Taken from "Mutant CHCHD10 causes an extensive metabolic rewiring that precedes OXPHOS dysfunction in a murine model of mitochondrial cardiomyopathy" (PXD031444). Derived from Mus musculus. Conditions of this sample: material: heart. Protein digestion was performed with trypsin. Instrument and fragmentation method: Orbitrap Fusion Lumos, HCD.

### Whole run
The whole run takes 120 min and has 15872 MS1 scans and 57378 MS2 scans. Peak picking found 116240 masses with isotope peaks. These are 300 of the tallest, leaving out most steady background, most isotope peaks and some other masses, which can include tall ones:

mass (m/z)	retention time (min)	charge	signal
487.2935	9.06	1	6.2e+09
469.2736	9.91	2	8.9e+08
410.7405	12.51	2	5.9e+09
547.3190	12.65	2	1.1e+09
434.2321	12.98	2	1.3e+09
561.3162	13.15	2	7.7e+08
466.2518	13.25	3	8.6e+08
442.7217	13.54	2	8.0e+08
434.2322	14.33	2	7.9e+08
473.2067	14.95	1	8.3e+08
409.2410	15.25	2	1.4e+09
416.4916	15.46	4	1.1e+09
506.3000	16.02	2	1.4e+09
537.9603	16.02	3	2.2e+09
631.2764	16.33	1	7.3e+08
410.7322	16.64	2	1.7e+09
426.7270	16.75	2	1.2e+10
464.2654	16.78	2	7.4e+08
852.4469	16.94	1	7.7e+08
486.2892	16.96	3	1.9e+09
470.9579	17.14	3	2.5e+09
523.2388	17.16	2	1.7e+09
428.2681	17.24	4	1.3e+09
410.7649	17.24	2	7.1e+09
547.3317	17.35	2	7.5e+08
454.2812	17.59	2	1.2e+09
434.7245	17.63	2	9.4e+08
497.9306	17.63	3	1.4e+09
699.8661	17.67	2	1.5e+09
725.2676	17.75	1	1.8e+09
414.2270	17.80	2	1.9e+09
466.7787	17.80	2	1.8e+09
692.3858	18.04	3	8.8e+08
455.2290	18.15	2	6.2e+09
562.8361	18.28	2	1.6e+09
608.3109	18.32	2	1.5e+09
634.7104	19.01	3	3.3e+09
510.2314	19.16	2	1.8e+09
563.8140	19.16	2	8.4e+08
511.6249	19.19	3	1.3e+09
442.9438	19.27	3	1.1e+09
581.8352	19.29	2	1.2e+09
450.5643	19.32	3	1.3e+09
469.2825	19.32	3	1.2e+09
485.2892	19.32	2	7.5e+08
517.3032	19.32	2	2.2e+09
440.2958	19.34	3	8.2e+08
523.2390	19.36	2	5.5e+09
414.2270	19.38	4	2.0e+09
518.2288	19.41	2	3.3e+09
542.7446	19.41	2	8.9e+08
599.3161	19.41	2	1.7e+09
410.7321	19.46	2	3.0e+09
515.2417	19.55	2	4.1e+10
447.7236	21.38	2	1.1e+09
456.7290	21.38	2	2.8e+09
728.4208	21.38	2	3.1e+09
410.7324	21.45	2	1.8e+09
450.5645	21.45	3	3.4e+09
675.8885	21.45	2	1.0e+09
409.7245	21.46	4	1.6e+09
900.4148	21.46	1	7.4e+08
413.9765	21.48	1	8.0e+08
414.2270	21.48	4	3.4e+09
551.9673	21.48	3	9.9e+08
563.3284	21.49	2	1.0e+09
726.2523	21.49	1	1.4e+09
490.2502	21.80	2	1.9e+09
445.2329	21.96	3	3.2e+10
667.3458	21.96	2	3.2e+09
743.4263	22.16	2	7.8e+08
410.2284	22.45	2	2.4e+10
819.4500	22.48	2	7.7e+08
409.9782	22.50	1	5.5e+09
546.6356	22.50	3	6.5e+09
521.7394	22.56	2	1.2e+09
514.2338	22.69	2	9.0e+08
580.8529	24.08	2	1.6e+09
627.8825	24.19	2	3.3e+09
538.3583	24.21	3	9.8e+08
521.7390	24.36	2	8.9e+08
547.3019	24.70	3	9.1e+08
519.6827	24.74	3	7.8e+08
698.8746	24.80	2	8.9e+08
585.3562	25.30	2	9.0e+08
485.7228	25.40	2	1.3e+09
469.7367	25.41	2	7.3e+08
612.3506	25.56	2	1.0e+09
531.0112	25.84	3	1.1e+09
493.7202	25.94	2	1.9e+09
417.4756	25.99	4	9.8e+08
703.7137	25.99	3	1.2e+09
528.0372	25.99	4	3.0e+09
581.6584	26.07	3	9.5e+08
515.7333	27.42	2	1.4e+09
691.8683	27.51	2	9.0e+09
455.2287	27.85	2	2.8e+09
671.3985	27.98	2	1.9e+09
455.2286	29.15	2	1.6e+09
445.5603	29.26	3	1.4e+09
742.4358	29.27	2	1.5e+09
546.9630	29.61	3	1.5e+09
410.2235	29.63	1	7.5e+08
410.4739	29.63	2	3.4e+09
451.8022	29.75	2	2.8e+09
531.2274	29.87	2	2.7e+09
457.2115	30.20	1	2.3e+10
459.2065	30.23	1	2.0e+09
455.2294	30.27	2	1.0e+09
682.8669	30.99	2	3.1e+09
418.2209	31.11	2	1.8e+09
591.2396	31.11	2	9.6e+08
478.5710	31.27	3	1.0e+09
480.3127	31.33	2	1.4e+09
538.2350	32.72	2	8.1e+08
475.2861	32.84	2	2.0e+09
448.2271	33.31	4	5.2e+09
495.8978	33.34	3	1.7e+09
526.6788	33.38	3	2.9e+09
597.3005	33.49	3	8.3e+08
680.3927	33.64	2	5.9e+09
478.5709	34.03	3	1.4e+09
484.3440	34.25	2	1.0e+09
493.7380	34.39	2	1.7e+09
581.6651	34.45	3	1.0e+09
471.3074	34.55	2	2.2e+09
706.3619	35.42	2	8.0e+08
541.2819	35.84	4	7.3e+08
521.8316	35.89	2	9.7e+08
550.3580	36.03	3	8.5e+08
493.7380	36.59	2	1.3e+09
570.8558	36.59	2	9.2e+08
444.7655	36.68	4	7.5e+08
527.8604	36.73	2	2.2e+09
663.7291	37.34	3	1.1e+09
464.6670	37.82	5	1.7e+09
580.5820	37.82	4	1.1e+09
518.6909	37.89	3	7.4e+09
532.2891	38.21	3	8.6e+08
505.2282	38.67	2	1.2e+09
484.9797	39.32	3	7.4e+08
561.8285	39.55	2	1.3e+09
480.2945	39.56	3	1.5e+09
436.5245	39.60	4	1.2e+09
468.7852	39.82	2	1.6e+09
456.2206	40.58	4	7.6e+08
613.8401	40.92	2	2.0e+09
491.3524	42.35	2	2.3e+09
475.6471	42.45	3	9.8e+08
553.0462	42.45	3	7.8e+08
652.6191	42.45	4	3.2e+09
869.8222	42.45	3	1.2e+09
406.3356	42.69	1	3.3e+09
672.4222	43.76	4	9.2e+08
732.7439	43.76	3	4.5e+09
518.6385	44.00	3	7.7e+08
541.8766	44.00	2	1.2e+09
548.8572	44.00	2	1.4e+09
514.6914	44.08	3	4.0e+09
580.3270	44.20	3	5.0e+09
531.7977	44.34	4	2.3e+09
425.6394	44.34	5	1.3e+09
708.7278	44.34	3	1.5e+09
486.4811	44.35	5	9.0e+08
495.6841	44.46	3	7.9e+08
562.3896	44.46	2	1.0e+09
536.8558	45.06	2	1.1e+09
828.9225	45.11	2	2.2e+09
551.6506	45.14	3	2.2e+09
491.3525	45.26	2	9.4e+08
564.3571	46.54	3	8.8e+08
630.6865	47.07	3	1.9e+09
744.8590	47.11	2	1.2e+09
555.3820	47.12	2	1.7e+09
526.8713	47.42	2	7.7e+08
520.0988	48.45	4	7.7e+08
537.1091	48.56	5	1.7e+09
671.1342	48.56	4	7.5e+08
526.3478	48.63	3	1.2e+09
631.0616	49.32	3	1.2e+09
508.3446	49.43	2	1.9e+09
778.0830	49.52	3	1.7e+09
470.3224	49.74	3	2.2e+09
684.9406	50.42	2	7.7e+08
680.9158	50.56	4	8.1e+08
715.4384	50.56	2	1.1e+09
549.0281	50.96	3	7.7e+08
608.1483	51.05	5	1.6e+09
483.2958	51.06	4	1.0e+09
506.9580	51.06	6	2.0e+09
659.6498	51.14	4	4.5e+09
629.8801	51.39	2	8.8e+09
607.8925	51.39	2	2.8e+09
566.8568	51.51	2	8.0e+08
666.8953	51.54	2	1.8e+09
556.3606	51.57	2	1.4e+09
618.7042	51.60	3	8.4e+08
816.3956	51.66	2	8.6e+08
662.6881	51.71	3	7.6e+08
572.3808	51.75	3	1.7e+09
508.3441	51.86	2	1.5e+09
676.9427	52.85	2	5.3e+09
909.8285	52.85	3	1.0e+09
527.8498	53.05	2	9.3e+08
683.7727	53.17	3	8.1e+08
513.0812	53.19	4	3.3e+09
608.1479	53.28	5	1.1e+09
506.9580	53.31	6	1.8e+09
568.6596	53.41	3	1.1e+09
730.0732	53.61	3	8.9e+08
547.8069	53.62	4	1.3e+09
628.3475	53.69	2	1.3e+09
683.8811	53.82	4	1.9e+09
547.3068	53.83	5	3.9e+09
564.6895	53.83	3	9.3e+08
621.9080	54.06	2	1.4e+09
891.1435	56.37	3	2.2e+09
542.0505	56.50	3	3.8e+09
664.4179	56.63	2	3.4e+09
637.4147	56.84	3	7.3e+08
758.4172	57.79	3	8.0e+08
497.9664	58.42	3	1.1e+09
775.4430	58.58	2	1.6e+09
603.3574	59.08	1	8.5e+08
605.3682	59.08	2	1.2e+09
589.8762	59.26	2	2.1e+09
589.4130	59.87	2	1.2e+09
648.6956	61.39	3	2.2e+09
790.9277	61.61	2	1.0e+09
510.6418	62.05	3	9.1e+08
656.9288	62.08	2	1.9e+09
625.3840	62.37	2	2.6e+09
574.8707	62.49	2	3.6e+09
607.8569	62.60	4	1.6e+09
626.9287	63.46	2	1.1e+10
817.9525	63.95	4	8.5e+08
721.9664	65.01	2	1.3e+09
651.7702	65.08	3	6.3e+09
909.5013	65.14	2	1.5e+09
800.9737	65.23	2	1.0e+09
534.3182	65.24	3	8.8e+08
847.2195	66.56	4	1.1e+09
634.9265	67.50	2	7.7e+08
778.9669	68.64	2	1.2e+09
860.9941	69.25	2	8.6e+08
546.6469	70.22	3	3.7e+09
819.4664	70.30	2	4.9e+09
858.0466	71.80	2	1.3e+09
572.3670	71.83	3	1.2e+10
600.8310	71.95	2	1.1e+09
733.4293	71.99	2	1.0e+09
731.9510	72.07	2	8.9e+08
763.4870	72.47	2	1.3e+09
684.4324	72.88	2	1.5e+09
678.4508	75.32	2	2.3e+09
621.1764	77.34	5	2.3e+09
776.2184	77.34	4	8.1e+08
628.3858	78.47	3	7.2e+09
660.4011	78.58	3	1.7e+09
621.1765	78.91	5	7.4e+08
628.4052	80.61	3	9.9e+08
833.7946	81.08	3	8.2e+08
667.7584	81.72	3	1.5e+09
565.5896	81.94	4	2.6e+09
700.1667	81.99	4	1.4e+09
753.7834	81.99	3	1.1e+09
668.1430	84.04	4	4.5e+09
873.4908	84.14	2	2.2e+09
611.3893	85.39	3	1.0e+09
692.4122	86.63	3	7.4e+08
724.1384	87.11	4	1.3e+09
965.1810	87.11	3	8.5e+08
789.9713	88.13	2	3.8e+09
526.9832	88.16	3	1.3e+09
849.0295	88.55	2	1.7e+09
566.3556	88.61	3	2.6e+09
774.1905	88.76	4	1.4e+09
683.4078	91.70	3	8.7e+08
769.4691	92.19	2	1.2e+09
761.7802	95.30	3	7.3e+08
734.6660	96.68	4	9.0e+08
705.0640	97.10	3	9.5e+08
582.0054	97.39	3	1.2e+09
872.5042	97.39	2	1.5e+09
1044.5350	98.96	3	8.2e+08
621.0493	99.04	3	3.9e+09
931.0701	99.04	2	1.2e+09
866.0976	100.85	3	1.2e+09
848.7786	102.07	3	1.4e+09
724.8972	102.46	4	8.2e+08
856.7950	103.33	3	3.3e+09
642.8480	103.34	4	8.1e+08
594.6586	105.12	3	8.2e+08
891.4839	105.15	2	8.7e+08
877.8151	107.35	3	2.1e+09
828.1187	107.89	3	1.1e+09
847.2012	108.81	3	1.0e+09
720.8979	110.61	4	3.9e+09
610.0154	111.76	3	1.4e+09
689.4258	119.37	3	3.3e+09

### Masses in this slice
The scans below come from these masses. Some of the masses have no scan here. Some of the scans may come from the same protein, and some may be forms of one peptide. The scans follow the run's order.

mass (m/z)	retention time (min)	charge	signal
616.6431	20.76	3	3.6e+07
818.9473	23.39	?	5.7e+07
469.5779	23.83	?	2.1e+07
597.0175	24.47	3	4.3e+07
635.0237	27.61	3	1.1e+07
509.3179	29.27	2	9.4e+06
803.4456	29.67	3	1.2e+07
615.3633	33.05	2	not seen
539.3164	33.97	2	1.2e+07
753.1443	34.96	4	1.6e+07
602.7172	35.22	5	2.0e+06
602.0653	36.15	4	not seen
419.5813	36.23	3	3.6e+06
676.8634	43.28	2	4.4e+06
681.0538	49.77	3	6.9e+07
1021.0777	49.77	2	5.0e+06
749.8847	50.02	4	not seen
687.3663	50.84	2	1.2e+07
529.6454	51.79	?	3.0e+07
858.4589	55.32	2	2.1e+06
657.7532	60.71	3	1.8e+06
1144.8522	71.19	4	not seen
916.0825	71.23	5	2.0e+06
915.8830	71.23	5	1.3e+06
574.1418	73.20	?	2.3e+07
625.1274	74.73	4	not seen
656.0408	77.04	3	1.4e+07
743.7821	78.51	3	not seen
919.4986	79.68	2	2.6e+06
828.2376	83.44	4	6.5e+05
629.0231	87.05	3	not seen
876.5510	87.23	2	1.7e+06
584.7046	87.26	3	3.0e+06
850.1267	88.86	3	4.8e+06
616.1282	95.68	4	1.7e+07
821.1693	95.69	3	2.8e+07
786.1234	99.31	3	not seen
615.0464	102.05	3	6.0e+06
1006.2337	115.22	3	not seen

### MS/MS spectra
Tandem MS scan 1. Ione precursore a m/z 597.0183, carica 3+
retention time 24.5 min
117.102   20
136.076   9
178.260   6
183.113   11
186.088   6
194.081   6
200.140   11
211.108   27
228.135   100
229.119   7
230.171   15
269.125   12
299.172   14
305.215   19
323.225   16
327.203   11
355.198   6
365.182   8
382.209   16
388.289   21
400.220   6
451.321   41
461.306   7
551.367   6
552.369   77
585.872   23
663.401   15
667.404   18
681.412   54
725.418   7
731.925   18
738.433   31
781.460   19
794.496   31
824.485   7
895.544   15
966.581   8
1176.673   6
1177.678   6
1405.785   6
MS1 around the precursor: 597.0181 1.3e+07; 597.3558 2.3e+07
Peptide call: VQVEYK[TMTpro]GETK[TMTpro]
Match confidence: 99%
Peak identities:
mz,ion
451.321,y1
552.369,y2
681.412,y3
738.433,y4
585.872,y5^2
667.404,y6^2
731.925,y7^2
781.460,y8^2
228.135,b2
327.203,b3
663.401,y3-H2O
211.108,b2-NH3
200.140,a2
229.119,internal-VE
725.418,internal-EYK[TMTpro]
824.485,internal-VEYK[TMTpro]
136.076,Imm-Y
305.215,whole tag

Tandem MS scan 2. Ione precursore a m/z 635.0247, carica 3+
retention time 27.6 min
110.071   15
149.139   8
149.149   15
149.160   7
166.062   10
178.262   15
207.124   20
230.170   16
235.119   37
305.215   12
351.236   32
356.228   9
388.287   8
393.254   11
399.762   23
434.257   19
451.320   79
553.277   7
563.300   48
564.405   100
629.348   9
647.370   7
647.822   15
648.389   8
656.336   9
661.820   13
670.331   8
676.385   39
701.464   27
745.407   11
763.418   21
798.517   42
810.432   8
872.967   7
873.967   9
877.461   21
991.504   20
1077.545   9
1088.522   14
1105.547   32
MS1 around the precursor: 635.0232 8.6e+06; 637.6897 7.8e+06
Peptide call: [TMTpro]-EEISNNNPHLK[TMTpro]
Match confidence: 99%
Peak identities:
mz,ion
451.320,y1
564.405,y2
701.464,y3
351.236,y3^2
798.517,y4
399.762,y4^2
434.257,b1
563.300,b2
676.385,b3
763.418,b4
877.461,b5
991.504,b6
1105.547,b7
670.331,b9^2
745.407,b4-H2O
1088.522,b7-NH3
661.820,b9-NH3^2
648.389,a3
1077.545,a7
629.348,parent-NH3^3
207.124,internal-PH-CO
235.119,internal-PH
110.071,Imm-H
305.215,whole tag

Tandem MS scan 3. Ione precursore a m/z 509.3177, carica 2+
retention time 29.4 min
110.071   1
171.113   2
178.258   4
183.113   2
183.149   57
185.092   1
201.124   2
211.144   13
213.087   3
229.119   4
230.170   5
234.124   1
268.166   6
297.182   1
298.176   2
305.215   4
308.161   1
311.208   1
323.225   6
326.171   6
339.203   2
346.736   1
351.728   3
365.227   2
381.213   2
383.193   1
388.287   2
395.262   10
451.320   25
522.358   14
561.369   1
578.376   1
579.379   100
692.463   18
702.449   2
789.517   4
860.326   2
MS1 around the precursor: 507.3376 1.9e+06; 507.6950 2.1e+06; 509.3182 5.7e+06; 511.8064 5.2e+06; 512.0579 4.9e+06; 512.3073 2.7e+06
Peptide call: LDPIGAK[TMTpro]
Match confidence: 98%
Peak identities:
mz,ion
451.320,y1
522.358,y2
579.379,y3
692.463,y4
346.736,y4^2
789.517,y5
395.262,y5^2
229.119,b2
326.171,b3
561.369,y3-H2O
308.161,b3-H2O
201.124,a2
298.176,a3
171.113,internal-IG
183.149,internal-PI-CO
185.092,internal-DP-CO
211.144,internal-PI
213.087,internal-DP
268.166,internal-PIG
339.203,internal-PIGA
383.193,internal-DPIG
305.215,whole tag

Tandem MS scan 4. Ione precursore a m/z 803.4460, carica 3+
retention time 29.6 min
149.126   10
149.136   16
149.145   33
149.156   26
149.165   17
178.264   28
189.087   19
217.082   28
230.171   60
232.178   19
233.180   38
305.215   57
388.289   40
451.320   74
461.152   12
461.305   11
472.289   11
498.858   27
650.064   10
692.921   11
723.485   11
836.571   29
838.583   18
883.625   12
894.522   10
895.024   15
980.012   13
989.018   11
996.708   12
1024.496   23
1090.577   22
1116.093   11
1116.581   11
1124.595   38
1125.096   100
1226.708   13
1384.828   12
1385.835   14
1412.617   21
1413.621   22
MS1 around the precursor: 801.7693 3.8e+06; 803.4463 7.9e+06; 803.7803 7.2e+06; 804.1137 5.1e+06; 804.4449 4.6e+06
Peptide call: [TMTpro]-ANMLSEAM[Oxidation]EDLK[TMTpro]K[TMTpro]
Match confidence: 50%
Runners-up: [TMTpro]-ANM[Oxidation]LSEAMEDLK[TMTpro]K[TMTpro], probability 40%
Peak identities, taking the likeliest candidate:
mz,ion
451.320,y1
883.625,y2
996.708,y3
498.858,y3^2
472.289,b2-H2O
305.215,whole tag

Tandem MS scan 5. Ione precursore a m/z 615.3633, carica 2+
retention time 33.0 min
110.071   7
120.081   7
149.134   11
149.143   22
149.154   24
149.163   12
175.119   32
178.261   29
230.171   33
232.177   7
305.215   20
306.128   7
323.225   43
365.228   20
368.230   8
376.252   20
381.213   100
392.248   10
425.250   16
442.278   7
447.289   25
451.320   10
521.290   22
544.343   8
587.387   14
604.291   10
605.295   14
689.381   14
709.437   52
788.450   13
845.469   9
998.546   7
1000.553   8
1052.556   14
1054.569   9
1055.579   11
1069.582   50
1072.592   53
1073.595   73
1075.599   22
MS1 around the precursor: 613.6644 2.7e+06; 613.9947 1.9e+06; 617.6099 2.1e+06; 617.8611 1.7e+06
Peptide call: [TMTpro]-SEPAVGPLR
Match confidence: 99%
Peak identities:
mz,ion
175.119,y1
442.278,y4
709.437,y7
392.248,b1
521.290,b2
689.381,b4
788.450,b5
845.469,b6
368.230,y3-NH3
425.250,y4-NH3
305.215,whole tag

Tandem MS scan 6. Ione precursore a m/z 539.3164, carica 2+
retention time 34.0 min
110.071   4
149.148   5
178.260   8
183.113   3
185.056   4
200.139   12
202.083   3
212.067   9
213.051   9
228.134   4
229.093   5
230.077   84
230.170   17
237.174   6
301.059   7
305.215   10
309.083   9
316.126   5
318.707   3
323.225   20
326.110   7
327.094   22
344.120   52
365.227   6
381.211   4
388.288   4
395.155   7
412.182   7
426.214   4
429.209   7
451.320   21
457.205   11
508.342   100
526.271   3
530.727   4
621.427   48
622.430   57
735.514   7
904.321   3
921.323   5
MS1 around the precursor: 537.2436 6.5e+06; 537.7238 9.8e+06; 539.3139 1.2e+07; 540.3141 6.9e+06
Peptide call: DNNLLGK[TMTpro]
Match confidence: 98%
Peak identities:
mz,ion
451.320,y1
508.342,y2
621.427,y3
230.077,b2
344.120,b3
457.205,b4
212.067,b2-H2O
213.051,b2-NH3
326.110,b3-H2O
327.094,b3-NH3
202.083,a2
316.126,a3
429.209,a4
200.139,internal-NL-CO
228.134,internal-NL
229.093,internal-NN
305.215,whole tag

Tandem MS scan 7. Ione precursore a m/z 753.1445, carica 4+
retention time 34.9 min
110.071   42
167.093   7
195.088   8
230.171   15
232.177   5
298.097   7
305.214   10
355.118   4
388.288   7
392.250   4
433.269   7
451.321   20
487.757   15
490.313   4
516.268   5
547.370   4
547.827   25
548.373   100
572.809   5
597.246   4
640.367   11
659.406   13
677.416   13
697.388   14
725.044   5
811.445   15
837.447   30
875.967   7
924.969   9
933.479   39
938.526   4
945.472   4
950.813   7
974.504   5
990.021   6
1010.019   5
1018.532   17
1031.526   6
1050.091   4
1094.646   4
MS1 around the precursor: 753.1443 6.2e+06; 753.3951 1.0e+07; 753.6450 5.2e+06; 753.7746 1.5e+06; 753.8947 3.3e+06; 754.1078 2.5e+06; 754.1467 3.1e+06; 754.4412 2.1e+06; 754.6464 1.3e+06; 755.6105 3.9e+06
Peptide call: [TMTpro]-QK[TMTpro]NN[Deamidated]GQNLDEDLGHC[Carbamidomethyl]EPK[TMTpro]
Match confidence: 98%
Peak identities:
mz,ion
451.321,y1
548.373,y2
677.416,y3
837.447,y4
974.504,y5
487.757,y5^2
1031.526,y6
516.268,y6^2
572.809,y7^2
433.269,b1
490.313,b3^2
1094.646,b4
547.827,b4^2
640.367,b6^2
697.388,b7^2
811.445,b9^2
875.967,b10^2
933.479,b11^2
990.021,b12^2
1018.532,b13^2
725.044,b14^3
659.406,y3-H2O
924.969,b11-NH3^2
1010.019,b13-NH3^2
167.093,internal-GH-CO
195.088,internal-GH
298.097,internal-HC[Carbamidomethyl]
355.118,internal-GHC[Carbamidomethyl]
110.071,Imm-H
305.214,whole tag

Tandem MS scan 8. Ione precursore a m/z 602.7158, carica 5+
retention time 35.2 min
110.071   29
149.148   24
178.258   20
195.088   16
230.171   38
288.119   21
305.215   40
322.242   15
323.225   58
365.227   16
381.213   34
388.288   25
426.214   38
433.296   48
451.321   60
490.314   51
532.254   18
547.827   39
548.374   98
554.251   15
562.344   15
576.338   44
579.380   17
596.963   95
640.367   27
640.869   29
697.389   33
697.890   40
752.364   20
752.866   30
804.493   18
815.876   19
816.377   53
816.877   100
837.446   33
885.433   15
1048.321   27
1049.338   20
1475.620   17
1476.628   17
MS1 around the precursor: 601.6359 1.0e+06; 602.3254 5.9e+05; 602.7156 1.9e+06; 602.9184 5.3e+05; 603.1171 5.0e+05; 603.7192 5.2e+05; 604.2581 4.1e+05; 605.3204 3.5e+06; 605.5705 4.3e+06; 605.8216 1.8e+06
Same neutral mass as scan 7, at another charge and at about the same time. Shared peaks include scan 7's b3^2, b4^2, b6^2, b7^2, y1, y2 and y4.
Peptide call: [TMTpro]-QK[TMTpro]NN[Deamidated]GQNLDEDLGHC[Carbamidomethyl]EPK[TMTpro]
Match confidence: 95%
Peak identities:
mz,ion
451.321,y1
548.374,y2
837.446,y4
752.364,y10^2
433.296,b2^2
490.314,b3^2
547.827,b4^2
576.338,b5^2
640.367,b6^2
697.389,b7^2
110.071,Imm-H
305.215,whole tag
640.869,b6^2 13C
697.890,b7^2 13C
752.866,y10^2 13C

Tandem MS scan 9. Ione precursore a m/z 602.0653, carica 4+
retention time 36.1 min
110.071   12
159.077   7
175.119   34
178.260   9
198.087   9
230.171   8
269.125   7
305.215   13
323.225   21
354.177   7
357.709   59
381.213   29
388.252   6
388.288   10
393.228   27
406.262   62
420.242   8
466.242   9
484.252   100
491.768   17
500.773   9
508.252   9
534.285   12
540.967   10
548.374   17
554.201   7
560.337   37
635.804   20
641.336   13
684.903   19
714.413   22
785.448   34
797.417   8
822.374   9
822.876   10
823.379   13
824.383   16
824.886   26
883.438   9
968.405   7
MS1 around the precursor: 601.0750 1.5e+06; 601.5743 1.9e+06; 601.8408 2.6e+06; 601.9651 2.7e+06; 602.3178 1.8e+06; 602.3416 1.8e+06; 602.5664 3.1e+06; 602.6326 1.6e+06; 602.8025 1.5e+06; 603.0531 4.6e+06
Peptide call: [TMTpro]-DQSSTLK[TMTpro]HDWDPPDR
Match confidence: 90%
Peak identities:
mz,ion
175.119,y1
484.252,y4
420.242,b1
684.903,b7^2
540.967,b9^3
641.336,b11^3
466.242,y4-H2O
554.201,internal-HDWD
110.071,Imm-H
305.215,whole tag

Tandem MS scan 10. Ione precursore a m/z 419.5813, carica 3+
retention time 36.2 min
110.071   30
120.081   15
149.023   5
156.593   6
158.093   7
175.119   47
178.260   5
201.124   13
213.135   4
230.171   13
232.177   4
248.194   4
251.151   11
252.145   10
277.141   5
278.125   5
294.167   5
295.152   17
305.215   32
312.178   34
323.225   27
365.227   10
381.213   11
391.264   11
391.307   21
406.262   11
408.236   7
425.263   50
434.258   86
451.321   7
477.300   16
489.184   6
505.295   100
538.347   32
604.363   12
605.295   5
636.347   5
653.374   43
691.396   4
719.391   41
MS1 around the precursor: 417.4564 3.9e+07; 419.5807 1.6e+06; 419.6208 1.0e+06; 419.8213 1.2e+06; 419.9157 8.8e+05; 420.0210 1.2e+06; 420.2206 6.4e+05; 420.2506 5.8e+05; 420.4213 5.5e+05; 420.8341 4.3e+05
Peptide call: [TMTpro]-EAVDILHR
Match confidence: 99%
Peak identities:
mz,ion
175.119,y1
312.178,y2
156.593,y2^2
425.263,y3
213.135,y3^2
538.347,y4
653.374,y5
434.258,b1
505.295,b2
604.363,b3
719.391,b4
158.093,y1-NH3
294.167,y2-H2O
295.152,y2-NH3
408.236,y3-NH3
636.347,y5-NH3
406.262,a1
477.300,a2
691.396,a4
251.151,internal-LH
110.071,Imm-H
305.215,whole tag

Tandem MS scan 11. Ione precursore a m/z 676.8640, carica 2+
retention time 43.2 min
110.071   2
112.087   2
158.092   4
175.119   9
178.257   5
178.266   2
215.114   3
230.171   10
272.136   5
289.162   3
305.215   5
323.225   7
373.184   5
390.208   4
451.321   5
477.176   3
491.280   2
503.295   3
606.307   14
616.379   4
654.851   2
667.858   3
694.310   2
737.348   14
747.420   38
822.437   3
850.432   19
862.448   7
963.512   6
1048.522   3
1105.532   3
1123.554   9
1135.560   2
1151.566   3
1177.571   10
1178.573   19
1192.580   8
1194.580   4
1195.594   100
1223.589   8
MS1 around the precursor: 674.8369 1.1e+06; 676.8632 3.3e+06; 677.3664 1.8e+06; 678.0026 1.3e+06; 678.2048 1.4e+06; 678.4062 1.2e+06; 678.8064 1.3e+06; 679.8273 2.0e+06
Peptide call: [TMTpro]-GEDMLITGGR
Match confidence: 99%
Peak identities:
mz,ion
175.119,y1
289.162,y3
390.208,y4
503.295,y5
616.379,y6
747.420,y7
862.448,y8
491.280,b2
606.307,b3
737.348,b4
850.432,b5
963.512,b6
158.092,y1-NH3
215.114,y2-NH3
272.136,y3-NH3
373.184,y4-NH3
822.437,a5
667.858,parent-H2O^2
112.087,Imm-R-NH3
305.215,whole tag

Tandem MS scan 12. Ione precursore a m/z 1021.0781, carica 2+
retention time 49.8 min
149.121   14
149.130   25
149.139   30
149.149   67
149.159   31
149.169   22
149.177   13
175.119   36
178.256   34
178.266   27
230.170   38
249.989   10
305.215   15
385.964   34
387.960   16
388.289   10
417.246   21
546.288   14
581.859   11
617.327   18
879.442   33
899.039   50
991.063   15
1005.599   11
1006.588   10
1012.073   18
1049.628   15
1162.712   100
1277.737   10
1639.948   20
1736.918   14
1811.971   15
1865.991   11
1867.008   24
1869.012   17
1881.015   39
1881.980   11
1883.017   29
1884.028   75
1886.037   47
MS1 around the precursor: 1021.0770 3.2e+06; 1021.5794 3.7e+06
Peptide call: [Acetyl]-SDK[TMTpro]SDLK[TMTpro]AELER
Match confidence: 99%
Peak identities:
mz,ion
175.119,y1
417.246,y3
546.288,y4
617.327,y5
1049.628,y6
1162.712,y7
581.859,y7^2
1277.737,y8
899.039,y10^2
879.442,b5
1012.073,parent-H2O^2
305.215,whole tag

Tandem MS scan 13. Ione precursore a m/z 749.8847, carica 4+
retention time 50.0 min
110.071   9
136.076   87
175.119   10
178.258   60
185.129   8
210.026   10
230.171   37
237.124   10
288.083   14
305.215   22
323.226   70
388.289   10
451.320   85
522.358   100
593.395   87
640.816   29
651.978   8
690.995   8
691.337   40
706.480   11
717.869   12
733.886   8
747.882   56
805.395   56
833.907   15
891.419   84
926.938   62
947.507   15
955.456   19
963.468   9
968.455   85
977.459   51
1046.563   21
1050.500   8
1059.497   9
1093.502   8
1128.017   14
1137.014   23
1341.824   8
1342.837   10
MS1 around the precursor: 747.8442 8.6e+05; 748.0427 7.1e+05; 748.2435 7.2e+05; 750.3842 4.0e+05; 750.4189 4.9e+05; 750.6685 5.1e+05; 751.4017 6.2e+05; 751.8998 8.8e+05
Peptide call: [TMTpro]-SYNDRNPETLN[Deamidated]GDATYSSLAAK[TMTpro]
Match confidence: 99%
Peak identities:
mz,ion
451.320,y1
522.358,y2
593.395,y3
706.480,y4
640.816,b8^2
691.337,b9^2
747.882,b10^2
805.395,b11^2
833.907,b12^2
891.419,b13^2
926.938,b14^2
977.459,b15^2
968.455,b15-H2O^2
1093.502,b17-H2O^2
1137.014,b18-H2O^2
185.129,internal-LA
288.083,internal-N[Deamidated]GD
136.076,Imm-Y
305.215,whole tag

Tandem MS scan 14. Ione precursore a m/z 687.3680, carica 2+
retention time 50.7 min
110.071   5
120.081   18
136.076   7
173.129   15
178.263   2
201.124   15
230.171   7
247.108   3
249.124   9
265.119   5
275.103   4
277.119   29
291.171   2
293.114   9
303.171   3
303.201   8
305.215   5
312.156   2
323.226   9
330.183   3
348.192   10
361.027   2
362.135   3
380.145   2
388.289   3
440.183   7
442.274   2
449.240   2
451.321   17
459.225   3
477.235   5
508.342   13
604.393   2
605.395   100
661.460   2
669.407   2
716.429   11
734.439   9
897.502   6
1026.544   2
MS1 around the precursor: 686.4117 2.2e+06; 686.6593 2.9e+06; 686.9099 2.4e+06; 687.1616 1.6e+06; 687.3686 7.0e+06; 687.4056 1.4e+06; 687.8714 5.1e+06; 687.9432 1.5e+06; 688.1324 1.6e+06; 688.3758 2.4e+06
Peptide call: SIFEYEPGK[TMTpro]
Match confidence: 99%
Peak identities:
mz,ion
451.321,y1
508.342,y2
605.395,y3
734.439,y4
897.502,y5
1026.544,y6
201.124,b2
348.192,b3
477.235,b4
716.429,y4-H2O
330.183,b3-H2O
459.225,b4-H2O
173.129,a2
449.240,a4
249.124,internal-FE-CO
265.119,internal-EY-CO
275.103,internal-EY-H2O
277.119,internal-FE
293.114,internal-EY
440.183,internal-FEY
120.081,Imm-F
136.076,Imm-Y
305.215,whole tag

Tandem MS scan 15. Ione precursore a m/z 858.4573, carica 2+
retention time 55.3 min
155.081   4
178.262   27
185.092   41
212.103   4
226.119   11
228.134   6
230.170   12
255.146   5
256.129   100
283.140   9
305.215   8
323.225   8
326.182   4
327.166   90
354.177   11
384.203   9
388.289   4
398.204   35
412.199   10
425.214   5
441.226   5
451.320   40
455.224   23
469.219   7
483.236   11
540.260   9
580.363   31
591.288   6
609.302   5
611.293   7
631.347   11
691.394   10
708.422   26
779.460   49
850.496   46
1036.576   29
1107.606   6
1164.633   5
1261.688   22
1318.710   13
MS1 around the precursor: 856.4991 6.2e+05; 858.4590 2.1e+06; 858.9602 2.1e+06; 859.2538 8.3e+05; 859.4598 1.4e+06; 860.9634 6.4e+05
Peptide call: [Acetyl]-AAAAAGPGAWAAQEK[TMTpro]
Match confidence: 99%
Peak identities:
mz,ion
451.320,y1
580.363,y2
708.422,y3
779.460,y4
850.496,y5
1036.576,y6
1107.606,y7
1164.633,y8
1261.688,y9
631.347,y9^2
1318.710,y10
185.092,b2
256.129,b3
327.166,b4
398.204,b5
455.224,b6
609.302,b8
691.394,y3-NH3
591.288,b8-H2O
228.134,a3
155.081,internal-GP
212.103,internal-GPG
226.119,internal-AGP
283.140,internal-AGPG
412.199,internal-PGAW
483.236,internal-PGAWA
305.215,whole tag

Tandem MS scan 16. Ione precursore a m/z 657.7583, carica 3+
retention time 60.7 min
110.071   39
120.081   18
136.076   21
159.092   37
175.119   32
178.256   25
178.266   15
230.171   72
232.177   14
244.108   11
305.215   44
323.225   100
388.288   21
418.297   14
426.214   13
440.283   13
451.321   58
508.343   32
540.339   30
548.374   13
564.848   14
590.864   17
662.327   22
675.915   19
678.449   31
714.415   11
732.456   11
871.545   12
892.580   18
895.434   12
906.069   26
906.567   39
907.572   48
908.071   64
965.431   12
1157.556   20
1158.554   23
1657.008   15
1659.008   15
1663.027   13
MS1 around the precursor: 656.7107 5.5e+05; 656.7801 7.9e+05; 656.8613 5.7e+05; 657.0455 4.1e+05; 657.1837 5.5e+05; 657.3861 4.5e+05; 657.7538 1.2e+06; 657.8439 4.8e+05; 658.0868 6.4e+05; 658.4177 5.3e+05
Peptide call: [TMTpro]-NLK[TMTpro]DTLGIGK[TMTpro]
Match confidence: 60%
Runners-up: [TMTpro]-NLK[TMTpro]DTLGLGK[TMTpro], probability 25%
Peak identities, taking the likeliest candidate:
mz,ion
451.321,y1
508.343,y2
678.449,y4
892.580,y6
540.339,b4^2
590.864,b5^2
675.915,b7^2
732.456,b8^2
305.215,whole tag

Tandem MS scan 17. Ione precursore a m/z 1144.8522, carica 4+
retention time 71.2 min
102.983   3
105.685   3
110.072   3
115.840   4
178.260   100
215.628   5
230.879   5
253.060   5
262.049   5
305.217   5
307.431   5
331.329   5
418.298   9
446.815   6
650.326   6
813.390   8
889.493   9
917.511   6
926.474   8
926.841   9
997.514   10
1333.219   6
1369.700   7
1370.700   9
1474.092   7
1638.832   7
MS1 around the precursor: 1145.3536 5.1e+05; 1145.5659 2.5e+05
Peptide call: [TMTpro]-IYTLSSNK[TMTpro]PQRPGFSHENIQGGGEPFQALYNYTPR as its M+1 isotope
Match confidence: 55%
Peak identities:
mz,ion
650.326,y5
813.390,y6
926.474,y7
997.514,y8
1369.700,y11
418.298,b1
1333.219,b18^2
926.841,b19^3
110.072,Imm-H
305.217,whole tag
1370.700,y11 13C

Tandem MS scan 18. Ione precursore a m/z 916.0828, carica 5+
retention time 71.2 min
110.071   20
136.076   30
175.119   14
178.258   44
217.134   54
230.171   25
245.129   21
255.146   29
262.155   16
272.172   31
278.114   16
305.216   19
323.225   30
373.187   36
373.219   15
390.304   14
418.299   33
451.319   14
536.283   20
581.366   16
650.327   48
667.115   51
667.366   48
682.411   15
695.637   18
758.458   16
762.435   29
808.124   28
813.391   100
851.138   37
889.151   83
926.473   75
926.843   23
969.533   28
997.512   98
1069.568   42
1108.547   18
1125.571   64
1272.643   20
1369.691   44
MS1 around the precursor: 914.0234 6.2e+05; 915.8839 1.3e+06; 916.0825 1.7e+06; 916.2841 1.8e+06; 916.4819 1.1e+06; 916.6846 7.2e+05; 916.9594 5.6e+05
Peptide call: [TMTpro]-IYTLSSNK[TMTpro]PQRPGFSHENIQGGGEPFQALYNYTPR as its M+1 isotope
Match confidence: 95%
Peak identities:
mz,ion
175.119,y1
272.172,y2
373.219,y3
536.283,y4
650.327,y5
813.391,y6
926.473,y7
997.512,y8
1125.571,y9
1272.643,y10
1369.691,y11
418.299,b1
581.366,b2
682.411,b3
758.458,b8^2
762.435,b15^3
808.124,b16^3
851.138,b17^3
889.151,b18^3
926.843,b19^3
969.533,b20^3
1069.568,b24^3
255.146,y2-NH3
1108.547,y9-NH3
390.304,a1
217.134,internal-PF-CO
245.129,internal-PF
278.114,internal-YN
373.187,internal-PFQ
110.071,Imm-H
136.076,Imm-Y
305.216,whole tag

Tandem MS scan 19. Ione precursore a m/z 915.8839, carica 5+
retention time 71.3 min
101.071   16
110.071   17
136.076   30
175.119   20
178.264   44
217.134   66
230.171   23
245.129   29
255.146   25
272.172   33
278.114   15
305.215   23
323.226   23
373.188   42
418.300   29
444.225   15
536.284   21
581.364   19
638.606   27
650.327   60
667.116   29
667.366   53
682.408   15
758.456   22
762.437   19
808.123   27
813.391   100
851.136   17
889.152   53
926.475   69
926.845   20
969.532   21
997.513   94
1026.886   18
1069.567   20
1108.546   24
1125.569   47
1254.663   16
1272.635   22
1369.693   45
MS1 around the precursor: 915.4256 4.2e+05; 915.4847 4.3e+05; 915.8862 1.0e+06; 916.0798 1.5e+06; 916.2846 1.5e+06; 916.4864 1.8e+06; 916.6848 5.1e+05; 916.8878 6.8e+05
Peptide call: [TMTpro]-IYTLSSNK[TMTpro]PQRPGFSHENIQGGGEPFQALYNYTPR
Match confidence: 99%
Peak identities:
mz,ion
175.119,y1
272.172,y2
536.284,y4
650.327,y5
813.391,y6
926.475,y7
997.513,y8
1125.569,y9
1272.635,y10
1369.693,y11
418.300,b1
581.364,b2
682.408,b3
758.456,b8^2
762.437,b15^3
808.123,b16^3
851.136,b17^3
889.152,b18^3
926.845,b19^3
969.532,b20^3
1069.567,b24^3
255.146,y2-NH3
1108.546,y9-NH3
217.134,internal-PF-CO
245.129,internal-PF
278.114,internal-YN
373.188,internal-PFQ
444.225,internal-PFQA
101.071,Imm-Q
110.071,Imm-H
136.076,Imm-Y
305.215,whole tag

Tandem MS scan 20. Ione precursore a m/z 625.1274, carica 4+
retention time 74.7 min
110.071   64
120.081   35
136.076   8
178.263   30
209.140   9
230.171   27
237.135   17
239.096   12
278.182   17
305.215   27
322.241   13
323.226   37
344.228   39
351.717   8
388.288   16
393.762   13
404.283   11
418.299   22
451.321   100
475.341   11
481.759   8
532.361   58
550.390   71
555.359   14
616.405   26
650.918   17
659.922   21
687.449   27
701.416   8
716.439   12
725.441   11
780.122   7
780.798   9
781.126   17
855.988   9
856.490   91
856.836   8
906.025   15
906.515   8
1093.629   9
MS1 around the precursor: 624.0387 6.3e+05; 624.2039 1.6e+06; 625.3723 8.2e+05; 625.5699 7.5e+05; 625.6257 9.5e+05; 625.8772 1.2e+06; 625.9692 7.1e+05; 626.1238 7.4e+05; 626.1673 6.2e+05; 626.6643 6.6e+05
Peptide call: [TMTpro]-VK[TMTpro]INPASMFDVHVK[TMTpro]
Match confidence: 99%
Peak identities:
mz,ion
451.321,y1
550.390,y2
687.449,y3
344.228,y3^2
393.762,y4^2
404.283,b1
475.341,b3^2
532.361,b4^2
616.405,b6^2
659.922,b7^2
725.441,b8^2
856.490,b10^2
906.025,b11^2
650.918,b7-H2O^2
716.439,b8-H2O^2
209.140,internal-VH-CO
237.135,internal-VH
110.071,Imm-H
120.081,Imm-F
305.215,whole tag

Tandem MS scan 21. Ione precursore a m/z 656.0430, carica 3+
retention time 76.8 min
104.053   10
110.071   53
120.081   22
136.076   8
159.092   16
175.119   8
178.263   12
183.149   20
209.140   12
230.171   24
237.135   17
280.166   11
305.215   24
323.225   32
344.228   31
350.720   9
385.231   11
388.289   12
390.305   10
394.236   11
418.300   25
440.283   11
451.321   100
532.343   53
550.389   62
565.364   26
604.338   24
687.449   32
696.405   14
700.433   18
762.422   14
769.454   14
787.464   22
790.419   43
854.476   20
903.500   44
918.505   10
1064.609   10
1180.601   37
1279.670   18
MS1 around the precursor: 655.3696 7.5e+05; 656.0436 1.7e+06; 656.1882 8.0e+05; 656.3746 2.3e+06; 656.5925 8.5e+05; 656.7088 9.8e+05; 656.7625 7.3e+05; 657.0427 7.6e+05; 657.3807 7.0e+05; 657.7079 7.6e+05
Relative to scan 20, the neutral mass is about 531.37 Da lighter. Shared peaks include scan 20's y1, y2, y3 and y3^2.
Peptide call: [TMTpro]-INPASMFDVHVK[TMTpro]
Match confidence: 99%
Peak identities:
mz,ion
451.321,y1
550.389,y2
687.449,y3
344.228,y3^2
418.300,b1
532.343,b2
700.433,b4
787.464,b5
918.505,b6
1180.601,b8
1279.670,b9
769.454,b5-H2O
390.305,a1
209.140,internal-VH-CO
237.135,internal-VH
104.053,Imm-M
110.071,Imm-H
120.081,Imm-F
305.215,whole tag
Probable co-eluting peptide: [TMTpro]-QNGWLPISAMNK[TMTpro] (3+, m/z 656.37): y2 565.364, b3 604.338, y3 696.405, b4 790.419, y5 854.476, b5 903.500, y7 1064.609

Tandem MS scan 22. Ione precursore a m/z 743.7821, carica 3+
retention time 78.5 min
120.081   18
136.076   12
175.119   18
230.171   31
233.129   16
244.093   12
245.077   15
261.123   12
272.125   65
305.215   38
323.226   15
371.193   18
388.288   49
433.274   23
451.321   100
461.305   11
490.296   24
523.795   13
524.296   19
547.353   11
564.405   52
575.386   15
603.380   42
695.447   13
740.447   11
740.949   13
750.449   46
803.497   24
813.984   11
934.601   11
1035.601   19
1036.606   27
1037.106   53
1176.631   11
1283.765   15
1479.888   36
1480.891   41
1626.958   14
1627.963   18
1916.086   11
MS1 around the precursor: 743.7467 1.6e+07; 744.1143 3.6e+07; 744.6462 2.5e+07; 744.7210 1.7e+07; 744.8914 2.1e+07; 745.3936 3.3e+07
Peptide call: [TMTpro]-QGIFPVSYVEVVK[TMTpro]R
Match confidence: 99%
Peak identities:
mz,ion
175.119,y1
934.601,y5
1283.765,y8
1479.888,y10
740.447,y10^2
1626.958,y11
813.984,y11^2
433.274,b1
490.296,b2
603.380,b3
750.449,b4
575.386,a3
120.081,Imm-F
136.076,Imm-Y
305.215,whole tag
740.949,y10^2 13C
1480.891,y10 13C
1627.963,y11 13C

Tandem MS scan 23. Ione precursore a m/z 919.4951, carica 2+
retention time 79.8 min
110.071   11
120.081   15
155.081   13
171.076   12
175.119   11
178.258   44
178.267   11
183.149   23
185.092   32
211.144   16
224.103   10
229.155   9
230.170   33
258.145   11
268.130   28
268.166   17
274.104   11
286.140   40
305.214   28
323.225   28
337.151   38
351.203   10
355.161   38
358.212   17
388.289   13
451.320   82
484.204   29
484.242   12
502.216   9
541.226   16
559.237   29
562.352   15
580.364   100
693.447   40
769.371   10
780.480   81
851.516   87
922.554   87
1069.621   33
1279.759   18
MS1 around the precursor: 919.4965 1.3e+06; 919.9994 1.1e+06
Peptide call: [Acetyl]-AATSEGPLFAASIEK[TMTpro]
Match confidence: 99%
Peak identities:
mz,ion
451.320,y1
580.364,y2
693.447,y3
780.480,y4
851.516,y5
922.554,y6
1069.621,y7
1279.759,y9
185.092,b2
286.140,b3
502.216,b5
559.237,b6
769.371,b8
562.352,y2-H2O
268.130,b3-H2O
355.161,b4-H2O
484.204,b5-H2O
541.226,b6-H2O
258.145,a3
155.081,internal-GP
183.149,internal-PL-CO
211.144,internal-PL
268.166,internal-GPL
274.104,internal-SEG
358.212,internal-PLF
120.081,Imm-F
305.214,whole tag

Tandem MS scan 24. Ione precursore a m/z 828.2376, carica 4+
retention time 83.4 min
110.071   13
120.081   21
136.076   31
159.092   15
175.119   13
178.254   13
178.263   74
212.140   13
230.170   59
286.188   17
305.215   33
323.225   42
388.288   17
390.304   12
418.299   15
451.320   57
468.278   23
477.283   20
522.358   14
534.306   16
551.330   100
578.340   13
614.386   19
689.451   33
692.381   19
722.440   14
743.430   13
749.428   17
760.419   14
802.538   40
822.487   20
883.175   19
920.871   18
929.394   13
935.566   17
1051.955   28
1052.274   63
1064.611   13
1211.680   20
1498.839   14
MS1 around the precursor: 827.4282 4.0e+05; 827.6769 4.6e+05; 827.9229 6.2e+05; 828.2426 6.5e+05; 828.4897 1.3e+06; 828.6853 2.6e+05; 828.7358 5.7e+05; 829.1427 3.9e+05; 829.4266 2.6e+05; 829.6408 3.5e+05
Peptide call: [TMTpro]-AMTK[TMTpro]DNNLLGK[TMTpro]FELTGIPPAPR[Methyl]
Match confidence: 25%
Peak identities:
mz,ion
286.188,y2
551.330,y5
822.487,y8
935.566,y9
1064.611,y10
1211.680,y11
578.340,b5^2
692.381,b7^2
534.306,y5-NH3
120.081,Imm-F
305.215,whole tag

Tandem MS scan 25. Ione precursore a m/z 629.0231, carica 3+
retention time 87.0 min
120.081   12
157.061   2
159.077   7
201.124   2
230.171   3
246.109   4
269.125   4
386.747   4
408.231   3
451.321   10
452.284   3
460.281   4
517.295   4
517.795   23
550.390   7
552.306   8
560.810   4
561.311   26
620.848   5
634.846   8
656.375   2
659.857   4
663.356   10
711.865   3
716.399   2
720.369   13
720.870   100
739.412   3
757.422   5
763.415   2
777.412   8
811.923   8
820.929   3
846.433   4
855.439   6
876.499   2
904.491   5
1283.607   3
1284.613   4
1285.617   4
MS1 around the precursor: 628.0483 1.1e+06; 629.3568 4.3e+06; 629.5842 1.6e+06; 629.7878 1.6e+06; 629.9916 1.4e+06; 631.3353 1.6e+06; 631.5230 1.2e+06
Peptide call: [TMTpro]-FFGTFPGNYVK[TMTpro]
Match confidence: 99%
Peak identities:
mz,ion
451.321,y1
550.390,y2
452.284,b1
656.375,b3
757.422,b4
904.491,b5
739.412,b4-H2O
876.499,a5
120.081,Imm-F

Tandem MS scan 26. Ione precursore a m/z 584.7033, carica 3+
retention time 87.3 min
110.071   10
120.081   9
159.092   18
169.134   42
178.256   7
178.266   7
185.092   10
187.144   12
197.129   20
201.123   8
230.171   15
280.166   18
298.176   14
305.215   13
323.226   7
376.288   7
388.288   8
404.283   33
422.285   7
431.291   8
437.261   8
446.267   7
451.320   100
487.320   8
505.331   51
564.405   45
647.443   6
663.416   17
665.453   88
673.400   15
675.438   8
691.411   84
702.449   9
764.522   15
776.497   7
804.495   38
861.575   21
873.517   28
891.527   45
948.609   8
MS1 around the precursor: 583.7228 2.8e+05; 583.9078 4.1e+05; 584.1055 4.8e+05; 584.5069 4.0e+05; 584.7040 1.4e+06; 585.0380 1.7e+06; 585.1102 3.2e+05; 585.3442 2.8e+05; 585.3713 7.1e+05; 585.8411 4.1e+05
Peptide call: [TMTpro]-VTWISPVTLK[TMTpro]
Match confidence: 99%
Peak identities:
mz,ion
451.320,y1
564.405,y2
665.453,y3
764.522,y4
861.575,y5
431.291,y5^2
948.609,y6
404.283,b1
505.331,b2
691.411,b3
804.495,b4
891.527,b5
647.443,y3-H2O
422.285,y5-H2O^2
487.320,b2-H2O
673.400,b3-H2O
873.517,b5-H2O
376.288,a1
663.416,a3
776.497,a4
169.134,internal-PV-CO
185.092,internal-SP
197.129,internal-PV
201.123,internal-IS
280.166,internal-ISP-H2O
298.176,internal-ISP
159.092,Imm-W
305.215,whole tag

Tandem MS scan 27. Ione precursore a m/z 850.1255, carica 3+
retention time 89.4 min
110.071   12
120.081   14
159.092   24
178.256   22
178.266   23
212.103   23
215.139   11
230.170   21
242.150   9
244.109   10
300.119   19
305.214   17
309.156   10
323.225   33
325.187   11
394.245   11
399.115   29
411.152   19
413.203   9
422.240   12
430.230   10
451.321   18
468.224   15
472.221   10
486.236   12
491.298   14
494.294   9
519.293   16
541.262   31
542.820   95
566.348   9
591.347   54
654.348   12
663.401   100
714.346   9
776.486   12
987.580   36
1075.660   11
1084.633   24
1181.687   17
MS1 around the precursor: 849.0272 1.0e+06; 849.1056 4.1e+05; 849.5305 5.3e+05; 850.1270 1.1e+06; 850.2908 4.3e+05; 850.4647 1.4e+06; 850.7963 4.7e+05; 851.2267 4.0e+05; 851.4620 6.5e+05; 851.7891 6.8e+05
Peptide call: EIWGVEPSDLQIPPPNLPK[TMTpro]D
Match confidence: 90%
Peak identities:
mz,ion
566.348,y2
663.401,y3
776.486,y4
987.580,y6
494.294,y6^2
1084.633,y7
542.820,y7^2
1181.687,y8
591.347,y8^2
486.236,b4
714.346,b6
468.224,b4-H2O
215.139,a2
212.103,internal-PN
242.150,internal-LQ
244.109,internal-WG
300.119,internal-PSD
309.156,internal-PPN
325.187,internal-PNL
413.203,internal-VEPS
422.240,internal-PPNL
472.221,internal-WGVE
519.293,internal-PPPNL
541.262,internal-PSDLQ
654.348,internal-PSDLQI
159.092,Imm-W
305.214,whole tag

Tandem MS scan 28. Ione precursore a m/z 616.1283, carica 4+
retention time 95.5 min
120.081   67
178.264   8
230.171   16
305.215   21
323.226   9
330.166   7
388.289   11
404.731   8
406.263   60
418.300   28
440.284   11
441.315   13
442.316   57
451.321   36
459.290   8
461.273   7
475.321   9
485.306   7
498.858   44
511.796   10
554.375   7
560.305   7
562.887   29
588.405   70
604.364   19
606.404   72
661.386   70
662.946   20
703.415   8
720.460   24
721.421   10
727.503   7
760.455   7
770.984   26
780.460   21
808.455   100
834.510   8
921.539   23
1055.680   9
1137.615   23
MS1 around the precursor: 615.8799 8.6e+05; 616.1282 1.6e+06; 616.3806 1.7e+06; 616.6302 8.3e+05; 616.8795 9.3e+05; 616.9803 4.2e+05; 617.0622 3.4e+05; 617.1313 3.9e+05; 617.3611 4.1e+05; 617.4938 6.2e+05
Peptide call: [TMTpro]-IGEGFLTDLSQLK[TMTpro]K[TMTpro]
Match confidence: 99%
Peak identities:
mz,ion
451.321,y1
442.316,y2^2
498.858,y3^2
562.887,y4^2
606.404,y5^2
662.946,y6^2
720.460,y7^2
770.984,y8^2
418.300,b1
475.321,b2
604.364,b3
661.386,b4
808.455,b5
921.539,b6
1137.615,b8
554.375,y4-NH3^2
780.460,a5
330.166,internal-LTD
120.081,Imm-F
305.215,whole tag

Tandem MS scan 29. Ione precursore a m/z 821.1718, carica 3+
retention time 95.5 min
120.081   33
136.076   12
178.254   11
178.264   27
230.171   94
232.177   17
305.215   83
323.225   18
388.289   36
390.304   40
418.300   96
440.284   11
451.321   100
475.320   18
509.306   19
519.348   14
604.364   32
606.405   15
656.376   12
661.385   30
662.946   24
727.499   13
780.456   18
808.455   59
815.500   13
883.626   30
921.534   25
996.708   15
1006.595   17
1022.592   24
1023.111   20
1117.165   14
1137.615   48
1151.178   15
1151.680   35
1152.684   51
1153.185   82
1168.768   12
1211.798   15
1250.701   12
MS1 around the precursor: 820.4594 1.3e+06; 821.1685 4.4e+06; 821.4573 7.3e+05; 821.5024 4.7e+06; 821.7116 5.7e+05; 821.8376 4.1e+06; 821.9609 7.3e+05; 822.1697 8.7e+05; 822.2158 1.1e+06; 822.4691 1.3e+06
The same neutral mass as scan 28, in a different charge state and at about the same time. Shared peaks include that scan's b3, b4, b5, b6, b8, y1, y5^2 and y6^2.
Peptide call: [TMTpro]-IGEGFLTDLSQLK[TMTpro]K[TMTpro]
Match confidence: 99%
Peak identities:
mz,ion
451.321,y1
883.626,y2
996.708,y3
1211.798,y5
606.405,y5^2
662.946,y6^2
418.300,b1
475.320,b2
604.364,b3
661.385,b4
808.455,b5
921.534,b6
1022.592,b7
1137.615,b8
1250.701,b9
390.304,a1
780.456,a5
815.500,parent-NH3^3
120.081,Imm-F
305.215,whole tag

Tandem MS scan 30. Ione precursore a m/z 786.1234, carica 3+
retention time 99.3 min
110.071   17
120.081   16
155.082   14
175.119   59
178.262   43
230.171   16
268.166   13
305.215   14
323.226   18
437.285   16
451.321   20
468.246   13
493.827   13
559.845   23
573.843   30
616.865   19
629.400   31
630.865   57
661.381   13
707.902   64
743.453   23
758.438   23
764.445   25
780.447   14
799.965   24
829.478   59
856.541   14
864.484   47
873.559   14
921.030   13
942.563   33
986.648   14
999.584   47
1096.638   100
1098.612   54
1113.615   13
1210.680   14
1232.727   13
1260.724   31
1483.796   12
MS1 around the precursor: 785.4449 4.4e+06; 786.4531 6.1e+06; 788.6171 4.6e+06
Peptide call: [TMTpro]-RWLLLC[Carbamidomethyl]NPGLAEIIVER
Match confidence: 99%
Peak identities:
mz,ion
175.119,y1
629.400,y5
758.438,y6
829.478,y7
942.563,y8
999.584,y9
1096.638,y10
1210.680,y11
1483.796,y13
873.559,b4
437.285,b4^2
986.648,b5
493.827,b5^2
573.843,b6^2
1260.724,b7
630.865,b7^2
707.902,b9^2
764.445,b10^2
799.965,b11^2
864.484,b12^2
921.030,b13^2
743.453,b3-NH3
856.541,b4-NH3
1232.727,a7
780.447,parent-NH3^3
155.082,internal-PG
268.166,internal-PGL
468.246,internal-PGLAE
305.215,whole tag

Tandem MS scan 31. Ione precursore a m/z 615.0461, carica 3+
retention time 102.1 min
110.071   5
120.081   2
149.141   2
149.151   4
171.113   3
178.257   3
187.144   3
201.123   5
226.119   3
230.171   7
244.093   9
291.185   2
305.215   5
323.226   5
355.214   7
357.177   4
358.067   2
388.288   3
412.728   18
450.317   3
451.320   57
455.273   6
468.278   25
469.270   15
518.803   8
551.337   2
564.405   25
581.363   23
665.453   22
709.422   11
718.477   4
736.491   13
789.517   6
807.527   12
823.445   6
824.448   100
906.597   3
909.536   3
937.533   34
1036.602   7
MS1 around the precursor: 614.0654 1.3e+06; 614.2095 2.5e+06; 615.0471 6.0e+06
Peptide call: [TMTpro]-YIQDIVAATLK[TMTpro]
Match confidence: 99%
Peak identities:
mz,ion
451.320,y1
564.405,y2
665.453,y3
736.491,y4
807.527,y5
906.597,y6
468.278,b1
581.363,b2
709.422,b3
824.448,b4
937.533,b5
1036.602,b6
718.477,y4-H2O
789.517,y5-H2O
909.536,a5
171.113,internal-VA
244.093,internal-QD
357.177,internal-IQD
305.215,whole tag

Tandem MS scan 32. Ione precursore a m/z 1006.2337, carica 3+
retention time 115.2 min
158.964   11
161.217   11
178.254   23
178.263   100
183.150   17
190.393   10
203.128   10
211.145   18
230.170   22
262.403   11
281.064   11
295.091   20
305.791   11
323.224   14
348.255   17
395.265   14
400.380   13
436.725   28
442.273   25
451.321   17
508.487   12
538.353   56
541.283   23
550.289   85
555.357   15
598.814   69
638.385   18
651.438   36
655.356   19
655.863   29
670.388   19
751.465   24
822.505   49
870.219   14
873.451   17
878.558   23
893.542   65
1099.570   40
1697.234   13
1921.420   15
Peptide call: [TMTpro]-HLDSDLNPLLAVGNC[Carbamidomethyl]TLNLLSK[TMTpro] as its M+1 isotope
Match confidence: 95%
Peak identities:
mz,ion
451.321,y1
538.353,y2
651.438,y3
878.558,y5
442.273,b1
555.357,b2
670.388,b3
436.725,b5^2
1099.570,b7
550.289,b7^2
598.814,b8^2
655.356,b9^2
541.283,b7-H2O^2
183.150,internal-PL-CO
211.145,internal-PL
395.265,internal-PLLA
655.863,b9^2 13C

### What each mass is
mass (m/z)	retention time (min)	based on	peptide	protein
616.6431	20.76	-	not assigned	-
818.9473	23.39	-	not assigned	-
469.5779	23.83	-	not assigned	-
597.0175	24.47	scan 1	VQVEYK[TMTpro]GETK[TMTpro]	Hspa8
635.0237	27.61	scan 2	[TMTpro]-EEISNNNPHLK[TMTpro]	Grpel1
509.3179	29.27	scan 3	LDPIGAK[TMTpro]	Grpel1
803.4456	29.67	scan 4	[TMTpro]-ANMLSEAM[Oxidation]EDLK[TMTpro]K[TMTpro] (site uncertain)	Ccdc141
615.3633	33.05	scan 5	[TMTpro]-SEPAVGPLR	Sorbs2
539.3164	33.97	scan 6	DNNLLGK[TMTpro]	Hspa8 (or a close relative)
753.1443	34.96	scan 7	[TMTpro]-QK[TMTpro]NN[Deamidated]GQNLDEDLGHC[Carbamidomethyl]EPK[TMTpro]	Grpel1
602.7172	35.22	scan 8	[TMTpro]-QK[TMTpro]NN[Deamidated]GQNLDEDLGHC[Carbamidomethyl]EPK[TMTpro]	Grpel1
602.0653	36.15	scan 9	[TMTpro]-DQSSTLK[TMTpro]HDWDPPDR	Sorbs2
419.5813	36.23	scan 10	[TMTpro]-EAVDILHR	Ccdc141
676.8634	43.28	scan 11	[TMTpro]-GEDMLITGGR	Aox1
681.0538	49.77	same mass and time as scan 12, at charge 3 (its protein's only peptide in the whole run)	[Acetyl]-SDK[TMTpro]SDLK[TMTpro]AELER	Dync1i2 (or a close relative) (rests on one peptide)
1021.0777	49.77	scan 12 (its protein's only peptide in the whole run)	[Acetyl]-SDK[TMTpro]SDLK[TMTpro]AELER	Dync1i2 (or a close relative) (rests on one peptide)
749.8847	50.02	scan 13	[TMTpro]-SYNDRNPETLN[Deamidated]GDATYSSLAAK[TMTpro]	Sorbs2
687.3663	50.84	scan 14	SIFEYEPGK[TMTpro]	Sorbs2
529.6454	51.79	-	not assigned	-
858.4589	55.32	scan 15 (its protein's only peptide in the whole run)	[Acetyl]-AAAAAGPGAWAAQEK[TMTpro]	Ccz1 (rests on one peptide)
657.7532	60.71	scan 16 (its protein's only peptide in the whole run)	[TMTpro]-NLK[TMTpro]DTLGIGK[TMTpro] (I or L uncertain)	Nck1 (or a close relative) (rests on one peptide)
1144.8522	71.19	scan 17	[TMTpro]-IYTLSSNK[TMTpro]PQRPGFSHENIQGGGEPFQALYNYTPR as its M+1 isotope (uncertain)	Sorbs2, if the peptide is right
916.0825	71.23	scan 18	[TMTpro]-IYTLSSNK[TMTpro]PQRPGFSHENIQGGGEPFQALYNYTPR as its M+1 isotope	Sorbs2
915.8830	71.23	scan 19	[TMTpro]-IYTLSSNK[TMTpro]PQRPGFSHENIQGGGEPFQALYNYTPR	Sorbs2
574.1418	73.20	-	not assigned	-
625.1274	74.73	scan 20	[TMTpro]-VK[TMTpro]INPASMFDVHVK[TMTpro]	Pygb
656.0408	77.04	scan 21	[TMTpro]-INPASMFDVHVK[TMTpro]	Pygb
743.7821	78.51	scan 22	[TMTpro]-QGIFPVSYVEVVK[TMTpro]R	Sorbs2
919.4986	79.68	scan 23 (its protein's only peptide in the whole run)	[Acetyl]-AATSEGPLFAASIEK[TMTpro]	Zc3hc1 (rests on one peptide)
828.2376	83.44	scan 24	[TMTpro]-AMTK[TMTpro]DNNLLGK[TMTpro]FELTGIPPAPR[Methyl] (only a guess)	Hspa8, if the peptide is right
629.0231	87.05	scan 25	[TMTpro]-FFGTFPGNYVK[TMTpro]	Sorbs2
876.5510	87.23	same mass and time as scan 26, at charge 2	[TMTpro]-VTWISPVTLK[TMTpro]	Aox1
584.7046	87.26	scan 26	[TMTpro]-VTWISPVTLK[TMTpro]	Aox1
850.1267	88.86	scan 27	EIWGVEPSDLQIPPPNLPK[TMTpro]D	Pygb
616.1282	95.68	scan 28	[TMTpro]-IGEGFLTDLSQLK[TMTpro]K[TMTpro]	Pygb
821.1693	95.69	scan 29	[TMTpro]-IGEGFLTDLSQLK[TMTpro]K[TMTpro]	Pygb
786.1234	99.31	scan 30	[TMTpro]-RWLLLC[Carbamidomethyl]NPGLAEIIVER	Pygb
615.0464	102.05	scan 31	[TMTpro]-YIQDIVAATLK[TMTpro]	Aox1
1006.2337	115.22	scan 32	[TMTpro]-HLDSDLNPLLAVGNC[Carbamidomethyl]TLNLLSK[TMTpro] as its M+1 isotope	Aox1

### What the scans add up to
- Scans 1 and 6: 2 peptides of Heat shock cognate 71 kDa protein (Hspa8, P63017). These scans cover residues 103-112 and 452-458 of its 646 residues. 1 of the peptides could also come from a close relative. Scan 24 may belong here too.
- Scans 2, 3, 7 and 8: 3 peptides of GrpE protein homolog 1, mitochondrial (Grpel1, Q99LP6). These scans cover residues 33-50, 128-138 and 163-169 of its 217 residues.
- Scans 4 and 10: 2 peptides of Coiled-coil domain-containing protein 141 (Ccdc141, E9Q8Q6). These scans cover residues 980-992 and 1046-1053 of its 1531 residues.
- Scans 5, 9, 13, 14, 18, 19, 22 and 25: 7 peptides of Sorbin and SH3 domain-containing protein 2 (Sorbs2, Q3UTJ2). These scans cover residues 47-68, 264-278, 291-299, 339-347, 1066-1079, 1101-1135 and 1168-1178 of its 1180 residues. Scan 17 may belong here too.
- Scans 11, 26, 31 and 32: 4 peptides of Aldehyde oxidase 1 (Aox1, O54754). These scans cover residues 240-249, 362-383, 775-785 and 834-843 of its 1333 residues.
- Scans 20, 21, 27, 28, 29 and 30: 5 peptides of Glycogen phosphorylase, brain form (Pygb, Q8CI94). These scans cover residues 491-521, 556-569 and 824-843 of its 843 residues.